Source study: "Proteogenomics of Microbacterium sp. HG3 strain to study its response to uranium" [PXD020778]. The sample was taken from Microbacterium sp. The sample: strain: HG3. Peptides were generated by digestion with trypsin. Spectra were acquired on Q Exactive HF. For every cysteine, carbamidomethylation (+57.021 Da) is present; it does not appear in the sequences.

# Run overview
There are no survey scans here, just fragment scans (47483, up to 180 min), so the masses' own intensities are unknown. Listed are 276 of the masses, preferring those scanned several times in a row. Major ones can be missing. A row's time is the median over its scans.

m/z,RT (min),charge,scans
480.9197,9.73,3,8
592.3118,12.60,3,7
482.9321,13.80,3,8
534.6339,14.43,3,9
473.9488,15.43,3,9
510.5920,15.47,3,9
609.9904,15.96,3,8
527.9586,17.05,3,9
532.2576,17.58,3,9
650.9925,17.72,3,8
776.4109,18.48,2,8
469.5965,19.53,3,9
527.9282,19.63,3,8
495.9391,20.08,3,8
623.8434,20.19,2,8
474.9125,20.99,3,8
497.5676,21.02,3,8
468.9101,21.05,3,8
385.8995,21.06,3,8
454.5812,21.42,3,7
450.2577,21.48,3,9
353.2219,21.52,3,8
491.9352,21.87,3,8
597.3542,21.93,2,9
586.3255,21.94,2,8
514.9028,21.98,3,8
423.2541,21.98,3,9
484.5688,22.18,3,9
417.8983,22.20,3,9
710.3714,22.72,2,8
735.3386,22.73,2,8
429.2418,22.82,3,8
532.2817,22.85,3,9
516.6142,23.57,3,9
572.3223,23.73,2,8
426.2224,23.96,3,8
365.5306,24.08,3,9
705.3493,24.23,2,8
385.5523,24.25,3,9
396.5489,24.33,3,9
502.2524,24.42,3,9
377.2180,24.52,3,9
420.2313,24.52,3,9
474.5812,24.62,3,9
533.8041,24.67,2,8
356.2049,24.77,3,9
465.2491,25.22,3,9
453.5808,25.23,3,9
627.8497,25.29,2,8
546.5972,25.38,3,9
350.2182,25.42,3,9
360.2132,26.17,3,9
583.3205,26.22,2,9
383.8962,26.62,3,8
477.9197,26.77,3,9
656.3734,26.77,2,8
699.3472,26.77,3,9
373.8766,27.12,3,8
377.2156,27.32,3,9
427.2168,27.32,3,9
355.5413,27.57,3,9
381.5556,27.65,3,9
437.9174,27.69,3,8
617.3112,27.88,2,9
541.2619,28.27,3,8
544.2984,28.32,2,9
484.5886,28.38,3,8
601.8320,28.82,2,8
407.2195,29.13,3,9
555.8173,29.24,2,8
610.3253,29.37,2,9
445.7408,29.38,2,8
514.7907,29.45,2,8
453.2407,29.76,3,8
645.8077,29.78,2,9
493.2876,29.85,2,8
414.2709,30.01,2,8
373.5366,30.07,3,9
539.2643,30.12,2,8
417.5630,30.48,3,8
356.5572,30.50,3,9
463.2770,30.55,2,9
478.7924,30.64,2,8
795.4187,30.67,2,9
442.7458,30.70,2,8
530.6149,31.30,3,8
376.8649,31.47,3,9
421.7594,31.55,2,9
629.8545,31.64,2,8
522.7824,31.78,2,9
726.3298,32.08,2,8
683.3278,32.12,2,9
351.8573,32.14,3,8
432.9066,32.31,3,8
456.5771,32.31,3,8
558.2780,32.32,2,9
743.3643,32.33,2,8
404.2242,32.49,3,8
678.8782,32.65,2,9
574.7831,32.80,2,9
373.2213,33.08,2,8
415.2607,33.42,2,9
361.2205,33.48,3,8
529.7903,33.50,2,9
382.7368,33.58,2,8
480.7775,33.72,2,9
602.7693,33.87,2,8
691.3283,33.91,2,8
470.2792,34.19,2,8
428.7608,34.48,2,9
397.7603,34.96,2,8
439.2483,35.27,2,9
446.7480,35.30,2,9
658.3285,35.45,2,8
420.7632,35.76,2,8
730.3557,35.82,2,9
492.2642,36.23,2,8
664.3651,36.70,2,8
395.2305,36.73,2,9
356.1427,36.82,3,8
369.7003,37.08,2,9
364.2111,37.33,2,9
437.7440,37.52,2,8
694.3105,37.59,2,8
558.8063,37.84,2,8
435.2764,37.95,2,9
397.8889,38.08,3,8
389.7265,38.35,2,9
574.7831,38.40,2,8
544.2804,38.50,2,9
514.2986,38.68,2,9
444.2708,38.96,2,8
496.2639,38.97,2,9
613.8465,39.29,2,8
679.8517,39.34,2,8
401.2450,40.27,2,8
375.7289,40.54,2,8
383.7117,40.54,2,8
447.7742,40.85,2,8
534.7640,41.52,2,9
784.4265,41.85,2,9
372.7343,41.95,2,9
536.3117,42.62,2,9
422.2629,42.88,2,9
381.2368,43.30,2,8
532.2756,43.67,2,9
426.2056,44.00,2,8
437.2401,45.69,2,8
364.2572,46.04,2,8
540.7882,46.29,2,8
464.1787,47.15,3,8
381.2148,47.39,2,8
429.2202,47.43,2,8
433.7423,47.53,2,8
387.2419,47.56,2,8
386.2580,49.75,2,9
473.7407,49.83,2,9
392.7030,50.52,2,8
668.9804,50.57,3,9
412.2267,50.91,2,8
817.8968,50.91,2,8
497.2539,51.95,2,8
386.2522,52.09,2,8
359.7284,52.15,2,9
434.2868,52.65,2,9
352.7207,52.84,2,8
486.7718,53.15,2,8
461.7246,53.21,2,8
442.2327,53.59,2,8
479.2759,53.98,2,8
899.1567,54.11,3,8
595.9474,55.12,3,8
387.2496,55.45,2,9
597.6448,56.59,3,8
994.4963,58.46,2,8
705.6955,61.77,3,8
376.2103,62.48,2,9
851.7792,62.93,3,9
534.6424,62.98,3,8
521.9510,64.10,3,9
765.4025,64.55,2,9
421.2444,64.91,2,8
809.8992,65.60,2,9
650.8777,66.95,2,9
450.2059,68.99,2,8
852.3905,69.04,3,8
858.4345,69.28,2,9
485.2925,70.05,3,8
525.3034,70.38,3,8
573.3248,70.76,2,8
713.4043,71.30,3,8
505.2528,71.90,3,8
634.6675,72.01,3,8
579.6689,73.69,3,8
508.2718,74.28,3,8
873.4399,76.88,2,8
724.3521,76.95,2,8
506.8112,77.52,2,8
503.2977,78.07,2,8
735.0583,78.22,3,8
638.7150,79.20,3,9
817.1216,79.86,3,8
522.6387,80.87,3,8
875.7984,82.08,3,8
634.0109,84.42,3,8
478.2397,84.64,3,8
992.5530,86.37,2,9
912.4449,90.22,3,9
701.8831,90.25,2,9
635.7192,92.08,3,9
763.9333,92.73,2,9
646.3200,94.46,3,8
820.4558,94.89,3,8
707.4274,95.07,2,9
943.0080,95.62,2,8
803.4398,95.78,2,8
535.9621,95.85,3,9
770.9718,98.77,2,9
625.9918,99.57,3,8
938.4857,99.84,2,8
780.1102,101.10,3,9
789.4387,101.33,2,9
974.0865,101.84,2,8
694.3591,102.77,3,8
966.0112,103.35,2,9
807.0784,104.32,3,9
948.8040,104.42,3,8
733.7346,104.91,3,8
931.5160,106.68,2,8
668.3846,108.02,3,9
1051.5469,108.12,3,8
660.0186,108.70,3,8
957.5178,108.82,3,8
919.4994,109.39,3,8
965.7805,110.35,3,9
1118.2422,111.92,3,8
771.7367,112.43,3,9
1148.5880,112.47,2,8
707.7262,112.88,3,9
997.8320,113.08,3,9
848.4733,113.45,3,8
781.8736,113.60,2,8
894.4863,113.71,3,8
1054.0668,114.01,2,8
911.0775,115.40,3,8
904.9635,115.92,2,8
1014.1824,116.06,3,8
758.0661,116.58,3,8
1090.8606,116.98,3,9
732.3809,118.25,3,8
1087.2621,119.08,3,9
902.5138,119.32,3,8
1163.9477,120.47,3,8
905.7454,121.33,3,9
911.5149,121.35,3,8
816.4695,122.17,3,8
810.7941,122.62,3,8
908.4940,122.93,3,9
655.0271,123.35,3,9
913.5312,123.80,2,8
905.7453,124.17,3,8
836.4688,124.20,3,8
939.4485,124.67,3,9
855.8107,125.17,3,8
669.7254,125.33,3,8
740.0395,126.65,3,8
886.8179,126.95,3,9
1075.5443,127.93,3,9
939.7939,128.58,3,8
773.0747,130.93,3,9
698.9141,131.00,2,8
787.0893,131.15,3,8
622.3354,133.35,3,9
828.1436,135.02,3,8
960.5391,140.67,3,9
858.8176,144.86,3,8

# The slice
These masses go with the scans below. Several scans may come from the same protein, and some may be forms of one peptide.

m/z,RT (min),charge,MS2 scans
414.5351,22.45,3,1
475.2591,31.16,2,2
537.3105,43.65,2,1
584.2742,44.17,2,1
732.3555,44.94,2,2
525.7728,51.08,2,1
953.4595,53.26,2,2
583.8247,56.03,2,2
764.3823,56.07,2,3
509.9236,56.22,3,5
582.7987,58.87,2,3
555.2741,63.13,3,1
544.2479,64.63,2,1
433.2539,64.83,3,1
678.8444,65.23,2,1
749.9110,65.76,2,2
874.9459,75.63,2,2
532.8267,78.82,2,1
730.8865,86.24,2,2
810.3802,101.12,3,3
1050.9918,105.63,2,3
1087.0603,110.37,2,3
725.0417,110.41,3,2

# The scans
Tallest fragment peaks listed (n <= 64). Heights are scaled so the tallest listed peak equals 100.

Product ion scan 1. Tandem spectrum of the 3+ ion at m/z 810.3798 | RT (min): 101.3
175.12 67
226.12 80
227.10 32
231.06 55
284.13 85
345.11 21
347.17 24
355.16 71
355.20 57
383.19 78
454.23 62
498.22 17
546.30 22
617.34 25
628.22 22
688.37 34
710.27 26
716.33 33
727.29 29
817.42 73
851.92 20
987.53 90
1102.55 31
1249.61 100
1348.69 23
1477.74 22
Assignment: DDNPEGVPQEVFDGIEAAAKGDR
Certainty: 99%
Assignments: 175.12 [y1+], 226.12 [internal PQ], 227.10 [internal PE], 231.06 [b2+], 284.13 [internal PEG], 345.11 [b3+], 347.17 [y3+], 355.16 [internal PQE], 383.19 [internal PEGV], 454.23 [internal VPQE], 546.30 [y5+], 617.34 [y6+], 628.22 [b6+], 688.37 [y7+], 710.27 [b7-NH3+], 716.33 [internal PQEVFD], 727.29 [b7+], 817.42 [y8+], 851.92 [y16++], 987.53 [y10+], 1102.55 [y11+], 1249.61 [y12+], 1348.69 [y13+], 1477.74 [y14+]

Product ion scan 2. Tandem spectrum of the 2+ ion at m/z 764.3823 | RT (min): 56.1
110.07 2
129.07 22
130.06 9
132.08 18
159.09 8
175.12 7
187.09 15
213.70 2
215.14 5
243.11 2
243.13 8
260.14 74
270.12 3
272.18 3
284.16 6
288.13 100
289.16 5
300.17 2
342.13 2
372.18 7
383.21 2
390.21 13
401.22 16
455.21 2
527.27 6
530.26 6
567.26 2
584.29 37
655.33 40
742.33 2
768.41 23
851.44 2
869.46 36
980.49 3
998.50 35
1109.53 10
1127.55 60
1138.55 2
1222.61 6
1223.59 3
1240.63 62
Assignment: TWLEETLAGHTNR
Certainty: 99%
Assignments: 110.07 [imm. H], 129.07 [internal AG], 159.09 [imm. W], 175.12 [y1+], 215.14 [internal TL], 243.13 [internal LE], 260.14 [a2+], 270.12 [b2-H2O+], 272.18 [internal WL-CO], 288.13 [b2+], 289.16 [y2+], 300.17 [internal WL], 372.18 [internal LEE], 383.21 [b3-H2O+], 390.21 [y3+], 401.22 [b3+], 527.27 [y4+], 530.26 [b4+], 584.29 [y5+], 655.33 [y6+], 768.41 [y7+], 869.46 [y8+], 980.49 [y9-H2O+], 998.50 [y9+], 1109.53 [y10-H2O+], 1127.55 [y10+], 1138.55 [b10+], 1222.61 [y11-H2O+], 1223.59 [y11-NH3+], 1240.63 [y11+]

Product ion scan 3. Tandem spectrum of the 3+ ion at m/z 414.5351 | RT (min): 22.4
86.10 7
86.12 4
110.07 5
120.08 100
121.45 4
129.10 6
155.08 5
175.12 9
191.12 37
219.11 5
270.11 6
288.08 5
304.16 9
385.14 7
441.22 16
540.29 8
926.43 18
Assignment: FAPGDDVVHER
Certainty: 99%
Assignments: 110.07 [imm. H], 120.08 [imm. F], 155.08 [internal PG], 175.12 [y1+], 191.12 [a2+], 219.11 [b2+], 270.11 [internal PGD], 288.08 [internal GDD], 304.16 [y2+], 441.22 [y3+], 540.29 [y4+], 926.43 [y8+]

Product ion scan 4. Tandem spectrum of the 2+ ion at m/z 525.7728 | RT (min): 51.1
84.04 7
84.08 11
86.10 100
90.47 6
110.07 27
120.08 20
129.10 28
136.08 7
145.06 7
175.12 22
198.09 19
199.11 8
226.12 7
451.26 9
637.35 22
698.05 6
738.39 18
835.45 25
Assignment: GSAPTWLYR
Certainty: 99%
Assignments: 86.10 [imm. L/I], 136.08 [imm. Y], 145.06 [b2+], 175.12 [y1+], 198.09 [b3-H2O+], 199.11 [internal PT], 451.26 [y3+], 637.35 [y4+], 738.39 [y5+], 835.45 [y6+]

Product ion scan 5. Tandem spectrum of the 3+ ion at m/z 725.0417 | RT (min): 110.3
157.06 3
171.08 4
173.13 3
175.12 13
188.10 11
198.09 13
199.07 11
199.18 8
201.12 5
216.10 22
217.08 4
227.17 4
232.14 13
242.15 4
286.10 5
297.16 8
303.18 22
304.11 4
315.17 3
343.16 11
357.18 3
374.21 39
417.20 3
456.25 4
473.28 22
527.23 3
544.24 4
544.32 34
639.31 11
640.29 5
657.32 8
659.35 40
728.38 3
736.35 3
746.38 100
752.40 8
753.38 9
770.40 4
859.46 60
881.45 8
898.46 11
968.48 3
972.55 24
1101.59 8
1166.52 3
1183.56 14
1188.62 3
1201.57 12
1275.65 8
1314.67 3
Assignment: NTVNDLLQSSEIISDAVAAGR
Certainty: 99%
Assignments: 173.13 [internal TV-CO], 175.12 [y1+], 188.10 [a2+], 198.09 [b2-H2O+], 199.07 [b2-NH3+], 199.18 [internal LL-CO], 201.12 [internal TV], 216.10 [b2+], 217.08 [internal SE], 227.17 [internal LL], 232.14 [y2+], 242.15 [internal LQ], 286.10 [internal SSE-H2O], 297.16 [b3-H2O+], 303.18 [y3+], 304.11 [internal SSE], 315.17 [b3+], 343.16 [internal NDL], 357.18 [y4-NH3+], 374.21 [y4+], 456.25 [internal NDLL], 473.28 [y5+], 544.24 [b5+], 544.32 [y6+], 639.31 [b6-H2O+], 640.29 [b6-NH3+], 657.32 [b6+], 659.35 [y7+], 746.38 [y8+], 752.40 [b7-H2O+], 753.38 [b7-NH3+], 770.40 [b7+], 859.46 [y9+], 898.46 [b8+], 968.48 [b9-NH3+], 972.55 [y10+], 1101.59 [y11+], 1183.56 [b11-H2O+], 1188.62 [y12+], 1201.57 [b11+], 1275.65 [y13+], 1314.67 [b12+]

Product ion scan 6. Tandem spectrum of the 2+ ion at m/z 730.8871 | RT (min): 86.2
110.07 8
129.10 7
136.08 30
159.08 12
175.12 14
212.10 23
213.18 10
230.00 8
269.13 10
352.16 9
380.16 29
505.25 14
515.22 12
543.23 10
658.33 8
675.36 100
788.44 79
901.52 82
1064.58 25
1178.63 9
Assignment: AGGPNYLIGLGSWR
Certainty: 99%
Assignments: 136.08 [imm. Y], 175.12 [y1+], 212.10 [internal PN], 269.13 [internal GPN], 380.16 [b5-NH3+], 505.25 [y4+], 543.23 [b6-NH3+], 658.33 [y6-NH3+], 675.36 [y6+], 788.44 [y7+], 901.52 [y8+], 1064.58 [y9+], 1178.63 [y10+]

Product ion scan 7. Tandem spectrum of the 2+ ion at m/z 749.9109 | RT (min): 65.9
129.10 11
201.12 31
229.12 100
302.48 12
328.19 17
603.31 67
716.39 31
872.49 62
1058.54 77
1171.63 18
Assignment: VEVLGEGVIPETTR
Certainty: 65%
Alternatives: VEVLGEGVLPETTR (20%)
Mass alone cannot separate the I and L versions.
Assignments (best match): 201.12 [a2+], 229.12 [b2+], 328.19 [b3+], 603.31 [y5+], 716.39 [y6+], 872.49 [y8+], 1058.54 [y10+], 1171.63 [y11+]

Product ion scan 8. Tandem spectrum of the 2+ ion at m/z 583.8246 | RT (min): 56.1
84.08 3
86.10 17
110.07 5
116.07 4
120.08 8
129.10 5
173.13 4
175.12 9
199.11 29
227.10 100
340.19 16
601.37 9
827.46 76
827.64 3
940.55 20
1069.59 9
Assignment: PELPEVEVVR
Certainty: 99%
Assignments: 86.10 [imm. L/I], 175.12 [y1+], 199.11 [a2+], 227.10 [b2+], 340.19 [b3+], 601.37 [y5+], 827.46 [y7+], 940.55 [y8+], 1069.59 [y9+]

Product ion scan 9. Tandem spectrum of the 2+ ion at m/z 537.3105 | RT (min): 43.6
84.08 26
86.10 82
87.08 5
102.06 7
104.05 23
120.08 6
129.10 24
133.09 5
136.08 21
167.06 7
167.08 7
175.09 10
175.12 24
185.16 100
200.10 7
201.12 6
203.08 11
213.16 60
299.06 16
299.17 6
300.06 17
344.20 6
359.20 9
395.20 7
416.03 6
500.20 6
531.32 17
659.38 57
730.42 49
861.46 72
Assignment: LVMAGAATLAR
Certainty: 99%
Assignments: 86.10 [imm. L/I], 104.05 [imm. M], 175.09 [internal MA-CO], 175.12 [y1+], 185.16 [a2+], 200.10 [internal AGA], 203.08 [internal MA], 213.16 [b2+], 344.20 [b3+], 531.32 [y5+], 659.38 [y7+], 730.42 [y8+], 861.46 [y9+]

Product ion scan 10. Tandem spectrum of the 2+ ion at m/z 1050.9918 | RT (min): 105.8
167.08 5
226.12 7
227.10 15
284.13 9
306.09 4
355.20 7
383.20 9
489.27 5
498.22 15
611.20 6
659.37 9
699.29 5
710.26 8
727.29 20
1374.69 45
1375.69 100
Relative to scan 1, the neutral mass is about 328.15 Da lighter. Recurring here: scan 1's b7+. Shifted by that mass: that scan's y8+ to 489.27 (y5+ here), y10+ to 659.37 (y7+ here).
Assignment: DDNPEGVPQEVFDGIEAAAK
Certainty: 60%
Alternatives: another sequence or form (40%)
Assignments: 284.13 [internal PEG], 383.20 [internal PEGV], 489.27 [y5+], 611.20 [b6-NH3+], 659.37 [y7+], 699.29 [a7+], 710.26 [b7-NH3+], 727.29 [b7+], 1374.69 [y13+]

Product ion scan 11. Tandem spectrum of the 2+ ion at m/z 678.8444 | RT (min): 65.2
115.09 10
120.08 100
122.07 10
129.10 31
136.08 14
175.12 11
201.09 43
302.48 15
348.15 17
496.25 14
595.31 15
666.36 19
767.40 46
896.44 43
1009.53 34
Assignment: EAFLETAVYSAR
Certainty: 99%
Assignments: 120.08 [imm. F], 136.08 [imm. Y], 175.12 [y1+], 201.09 [b2+], 348.15 [b3+], 496.25 [y4+], 595.31 [y5+], 666.36 [y6+], 767.40 [y7+], 896.44 [y8+], 1009.53 [y9+]

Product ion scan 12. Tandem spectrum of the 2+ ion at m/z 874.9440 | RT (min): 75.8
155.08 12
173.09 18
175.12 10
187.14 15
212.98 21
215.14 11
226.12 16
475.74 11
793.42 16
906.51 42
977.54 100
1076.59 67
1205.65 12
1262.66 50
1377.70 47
Assignment: ATAQDGEVALEYAALAR
Certainty: 99%
Assignments: 155.08 [b2-H2O+], 173.09 [b2+], 175.12 [y1+], 226.12 [b3-H2O+], 793.42 [y7+], 906.51 [y8+], 977.54 [y9+], 1205.65 [y11+], 1262.66 [y12+], 1377.70 [y13+]

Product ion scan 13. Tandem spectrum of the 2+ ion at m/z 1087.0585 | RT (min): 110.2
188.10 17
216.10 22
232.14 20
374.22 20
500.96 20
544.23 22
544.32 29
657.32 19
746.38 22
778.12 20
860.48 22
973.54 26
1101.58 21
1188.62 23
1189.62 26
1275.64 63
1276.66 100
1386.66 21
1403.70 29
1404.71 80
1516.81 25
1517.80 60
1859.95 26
Same neutral mass as scan 5, in a different charge state and at about the same time. Recurring here: scan 5's b6+, y2+, y4+, y6+, y8+, y11+, y12+ and y13+.
Assignment: NTVNDLLQSSEIISDAVAAGR
Certainty: 99%
Assignments: 188.10 [a2+], 216.10 [b2+], 232.14 [y2+], 374.22 [y4+], 544.23 [b5+], 544.32 [y6+], 657.32 [b6+], 746.38 [y8+], 1101.58 [y11+], 1188.62 [y12+], 1189.62 [y12+ isotope], 1275.64 [y13+], 1403.70 [y14+], 1516.81 [y15+]

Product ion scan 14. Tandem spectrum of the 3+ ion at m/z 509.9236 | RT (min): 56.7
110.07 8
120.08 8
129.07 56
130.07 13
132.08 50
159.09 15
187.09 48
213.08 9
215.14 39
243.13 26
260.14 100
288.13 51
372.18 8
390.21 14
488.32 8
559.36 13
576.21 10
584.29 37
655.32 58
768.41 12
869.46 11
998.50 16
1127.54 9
The same neutral mass as scan 2, at another charge. Recurring here: scan 2's b2+, y3+, y5+, y6+, y7+, y8+, y9+ and y10+.
Assignment: TWLEETLAGHTNR
Certainty: 99%
Assignments: 110.07 [imm. H], 129.07 [internal AG], 159.09 [imm. W], 215.14 [internal TL], 243.13 [internal LE], 260.14 [a2+], 288.13 [b2+], 372.18 [internal LEE], 390.21 [y3+], 584.29 [y5+], 655.32 [y6+], 768.41 [y7+], 869.46 [y8+], 998.50 [y9+], 1127.54 [y10+]

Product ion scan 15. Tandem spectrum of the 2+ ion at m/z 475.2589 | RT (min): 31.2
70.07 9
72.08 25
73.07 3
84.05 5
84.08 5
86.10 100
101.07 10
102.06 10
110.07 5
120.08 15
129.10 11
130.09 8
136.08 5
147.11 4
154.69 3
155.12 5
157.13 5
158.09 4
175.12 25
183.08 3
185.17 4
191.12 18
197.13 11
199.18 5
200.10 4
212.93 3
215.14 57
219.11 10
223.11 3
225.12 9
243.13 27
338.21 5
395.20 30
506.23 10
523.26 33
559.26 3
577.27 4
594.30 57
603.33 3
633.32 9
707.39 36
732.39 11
Assignment: ELLAQGYR
Certainty: 99%
Assignments: 84.05 [imm. E-H2O], 86.10 [imm. L/I], 101.07 [imm. Q], 102.06 [a1+], 136.08 [imm. Y], 158.09 [y1-NH3+], 175.12 [y1+], 200.10 [internal AQ], 215.14 [a2+], 225.12 [b2-H2O+], 243.13 [b2+], 338.21 [b3-H2O+], 395.20 [y3+], 506.23 [y4-NH3+], 523.26 [y4+], 577.27 [y5-NH3+], 594.30 [y5+], 707.39 [y6+]

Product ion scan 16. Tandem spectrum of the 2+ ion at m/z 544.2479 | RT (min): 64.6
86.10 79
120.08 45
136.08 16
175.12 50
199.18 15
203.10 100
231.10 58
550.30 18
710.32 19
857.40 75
Assignment: TEFCFLDR
Certainty: 99%
Assignments: 86.10 [imm. L/I], 120.08 [imm. F], 175.12 [y1+], 203.10 [a2+], 231.10 [b2+], 550.30 [y4+], 710.32 [y5+], 857.40 [y6+]

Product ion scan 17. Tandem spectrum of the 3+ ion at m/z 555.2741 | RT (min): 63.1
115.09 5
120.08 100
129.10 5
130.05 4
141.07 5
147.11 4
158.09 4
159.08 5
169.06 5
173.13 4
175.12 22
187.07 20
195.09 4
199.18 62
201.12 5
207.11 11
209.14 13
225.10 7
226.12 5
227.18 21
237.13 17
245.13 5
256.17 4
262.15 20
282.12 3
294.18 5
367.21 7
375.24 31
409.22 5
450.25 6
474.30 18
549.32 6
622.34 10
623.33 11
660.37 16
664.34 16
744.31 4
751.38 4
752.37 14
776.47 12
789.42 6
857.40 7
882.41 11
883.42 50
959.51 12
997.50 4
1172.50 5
Assignment: EGFFSHGLEGEVISR
Certainty: 99%
Assignments: 120.08 [imm. F], 158.09 [y1-NH3+], 159.08 [a2+], 169.06 [b2-H2O+], 173.13 [internal IS-CO], 175.12 [y1+], 187.07 [b2+], 195.09 [internal HG], 201.12 [internal IS], 225.10 [internal SH], 245.13 [y2-NH3+], 262.15 [y2+], 282.12 [internal SHG], 375.24 [y3+], 474.30 [y4+], 660.37 [y6+], 744.31 [b7-H2O+], 789.42 [y7+], 857.40 [b8-H2O+], 959.51 [y9+], 1172.50 [b11-H2O+]
Likely interfering peptide: HVVGGVDPQGVALAAFK, 3+, precursor 555.64. Ions: 147.11 [y1+], 237.13 [b2+], 294.18 [y2+], 450.25 [b5+], 549.32 [b6+], 664.34 [b7+], 776.47 [y8+]

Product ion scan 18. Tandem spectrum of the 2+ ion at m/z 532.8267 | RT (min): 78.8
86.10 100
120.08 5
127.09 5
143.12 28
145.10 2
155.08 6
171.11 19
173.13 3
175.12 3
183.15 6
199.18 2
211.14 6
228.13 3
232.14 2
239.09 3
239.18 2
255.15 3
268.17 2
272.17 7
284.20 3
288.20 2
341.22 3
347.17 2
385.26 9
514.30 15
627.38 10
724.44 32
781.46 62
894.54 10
Assignment: GLIGPLELPR
Certainty: 85%
Alternatives: GLIGPIELPR (10%)
Mass alone cannot separate the I and L versions.
Assignments (best match): 86.10 [imm. L/I], 127.09 [internal GP-CO], 143.12 [a2+], 155.08 [internal GP], 171.11 [b2+], 175.12 [y1+], 183.15 [internal PL-CO], 211.14 [internal PL], 255.15 [y2-NH3+], 268.17 [internal IGP], 272.17 [y2+], 284.20 [b3+], 341.22 [b4+], 385.26 [y3+], 514.30 [y4+], 627.38 [y5+], 724.44 [y6+], 781.46 [y7+], 894.54 [y8+]

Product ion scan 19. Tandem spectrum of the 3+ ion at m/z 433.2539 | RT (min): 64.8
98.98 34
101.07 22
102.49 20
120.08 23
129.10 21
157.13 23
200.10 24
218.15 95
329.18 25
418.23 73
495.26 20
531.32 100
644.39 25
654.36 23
Assignment: QIQAAAALLAEAK
Certainty: 90%
Assignments: 101.07 [a1+], 129.10 [y1-H2O+], 200.10 [internal QA], 218.15 [y2+], 329.18 [y3-H2O+], 418.23 [y4+], 495.26 [b5-NH3+], 531.32 [y5+], 644.39 [y6+], 654.36 [b7+]

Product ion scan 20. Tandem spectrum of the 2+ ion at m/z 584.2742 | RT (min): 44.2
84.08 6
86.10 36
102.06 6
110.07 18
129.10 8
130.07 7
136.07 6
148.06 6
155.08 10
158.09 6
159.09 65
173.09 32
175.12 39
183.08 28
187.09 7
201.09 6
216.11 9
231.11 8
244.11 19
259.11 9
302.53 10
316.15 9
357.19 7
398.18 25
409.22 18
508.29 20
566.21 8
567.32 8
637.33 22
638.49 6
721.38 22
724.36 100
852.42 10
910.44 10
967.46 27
Assignment: EAGWSEVAYR
Certainty: 99%
Assignments: 102.06 [a1+], 136.07 [imm. Y], 158.09 [y1-NH3+], 159.09 [imm. W], 173.09 [a2+], 175.12 [y1+], 183.08 [b2-H2O+], 201.09 [b2+], 216.11 [internal GW-CO], 244.11 [internal GW], 316.15 [internal SEV], 409.22 [y3+], 508.29 [y4+], 637.33 [y5+], 724.36 [y6+], 910.44 [y7+], 967.46 [y8+]

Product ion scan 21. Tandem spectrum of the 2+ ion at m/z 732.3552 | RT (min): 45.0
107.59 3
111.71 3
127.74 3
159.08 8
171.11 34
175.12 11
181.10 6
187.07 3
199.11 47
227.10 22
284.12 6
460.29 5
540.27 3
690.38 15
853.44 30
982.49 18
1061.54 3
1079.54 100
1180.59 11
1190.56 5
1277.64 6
Assignment: DAPTPEYTEATLR
Certainty: 99%
Assignments: 159.08 [a2+], 171.11 [internal PT-CO], 175.12 [y1+], 181.10 [internal PT-H2O], 187.07 [b2+], 199.11 [internal PT], 227.10 [internal PE], 284.12 [b3+], 460.29 [y4+], 540.27 [y9++], 690.38 [y6+], 853.44 [y7+], 982.49 [y8+], 1061.54 [y9-H2O+], 1079.54 [y9+], 1180.59 [y10+], 1277.64 [y11+]

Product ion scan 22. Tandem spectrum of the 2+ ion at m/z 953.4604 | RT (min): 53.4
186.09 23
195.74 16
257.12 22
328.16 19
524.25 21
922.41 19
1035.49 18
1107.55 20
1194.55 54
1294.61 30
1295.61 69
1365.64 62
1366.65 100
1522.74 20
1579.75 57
Assignment: AANAGGVATSALEMSQNASR
Certainty: 90%
Assignments: 186.09 [internal AGG], 257.12 [b3+], 328.16 [b4+], 524.25 [b7-NH3+], 922.41 [y8+], 1035.49 [y9+], 1294.61 [y12+], 1365.64 [y13+], 1366.65 [y13+ isotope]

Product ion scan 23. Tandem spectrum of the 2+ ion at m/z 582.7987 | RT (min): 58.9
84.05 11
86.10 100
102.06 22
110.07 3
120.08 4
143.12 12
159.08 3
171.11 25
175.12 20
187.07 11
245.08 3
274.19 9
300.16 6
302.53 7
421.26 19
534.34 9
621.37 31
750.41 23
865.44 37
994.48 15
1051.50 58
Assignment: LGEDESLFVR
Certainty: 99%
Assignments: 84.05 [imm. E-H2O], 86.10 [imm. L/I], 102.06 [imm. E], 120.08 [imm. F], 143.12 [a2+], 159.08 [internal GE-CO], 171.11 [b2+], 175.12 [y1+], 187.07 [internal GE], 245.08 [internal ED], 274.19 [y2+], 300.16 [b3+], 421.26 [y3+], 534.34 [y4+], 621.37 [y5+], 750.41 [y6+], 865.44 [y7+], 994.48 [y8+], 1051.50 [y9+]

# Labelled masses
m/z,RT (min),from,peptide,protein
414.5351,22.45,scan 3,FAPGDDVVHER,DEAD/DEAH box helicase (A0AAD3X2T5)
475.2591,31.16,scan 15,ELLAQGYR,Alpha/beta hydrolase (A0AAD3ZXG1)
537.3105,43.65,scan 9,LVMAGAATLAR,hrcA
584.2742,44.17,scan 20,EAGWSEVAYR,-
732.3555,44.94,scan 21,DAPTPEYTEATLR,-
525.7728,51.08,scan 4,GSAPTWLYR,-
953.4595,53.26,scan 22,AANAGGVATSALEMSQNASR,gdhA
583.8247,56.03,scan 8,PELPEVEVVR,mutM
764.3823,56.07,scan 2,TWLEETLAGHTNR,-
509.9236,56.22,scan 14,TWLEETLAGHTNR,-
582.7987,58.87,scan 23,LGEDESLFVR,L-glutamate gamma-semialdehyde dehydrogenase (A0AAD3ZYZ9)
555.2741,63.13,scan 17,EGFFSHGLEGEVISR,Cysteine protease (A0A4Y4B7M9)
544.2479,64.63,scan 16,TEFCFLDR,ptsP
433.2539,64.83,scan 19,QIQAAAALLAEAK,-
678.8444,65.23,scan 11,EAFLETAVYSAR,L-glutamate gamma-semialdehyde dehydrogenase (A0AAD3ZYZ9)
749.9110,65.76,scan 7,VEVLGEGVIPETTR (I or L uncertain),rsmG
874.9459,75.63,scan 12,ATAQDGEVALEYAALAR,-
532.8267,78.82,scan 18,GLIGPLELPR,rsmG
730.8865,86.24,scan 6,AGGPNYLIGLGSWR,L-glutamate gamma-semialdehyde dehydrogenase (A0AAD3ZYZ9)
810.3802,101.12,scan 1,DDNPEGVPQEVFDGIEAAAKGDR,Alpha/beta hydrolase (A0AAD3ZXG1)
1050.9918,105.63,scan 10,DDNPEGVPQEVFDGIEAAAK (uncertain),"Alpha/beta hydrolase (A0AAD3ZXG1), if the peptide is right"
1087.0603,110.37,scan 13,NTVNDLLQSSEIISDAVAAGR,-
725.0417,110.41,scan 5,NTVNDLLQSSEIISDAVAAGR,-

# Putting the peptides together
- Scans 1 and 15: 2 peptides of Alpha/beta hydrolase (F6W70_11265, A0AAD3ZXG1, Microbacterium maritypicum). These scans cover residues 46-53 and 134-156 of its 280 residues. Scan 10 may belong here too.
- Scans 6, 11 and 23: 3 peptides of L-glutamate gamma-semialdehyde dehydrogenase (F6W70_01720, A0AAD3ZYZ9, Microbacterium maritypicum). These scans cover residues 427-436, 501-512 and 978-991 of its 1216 residues.
- Scans 7 and 18: 2 peptides of Ribosomal RNA small subunit methyltransferase G (rsmG, A0AAD3ZXN4, Microbacterium maritypicum). These scans cover residues 37-46 and 187-200 of its 207 residues.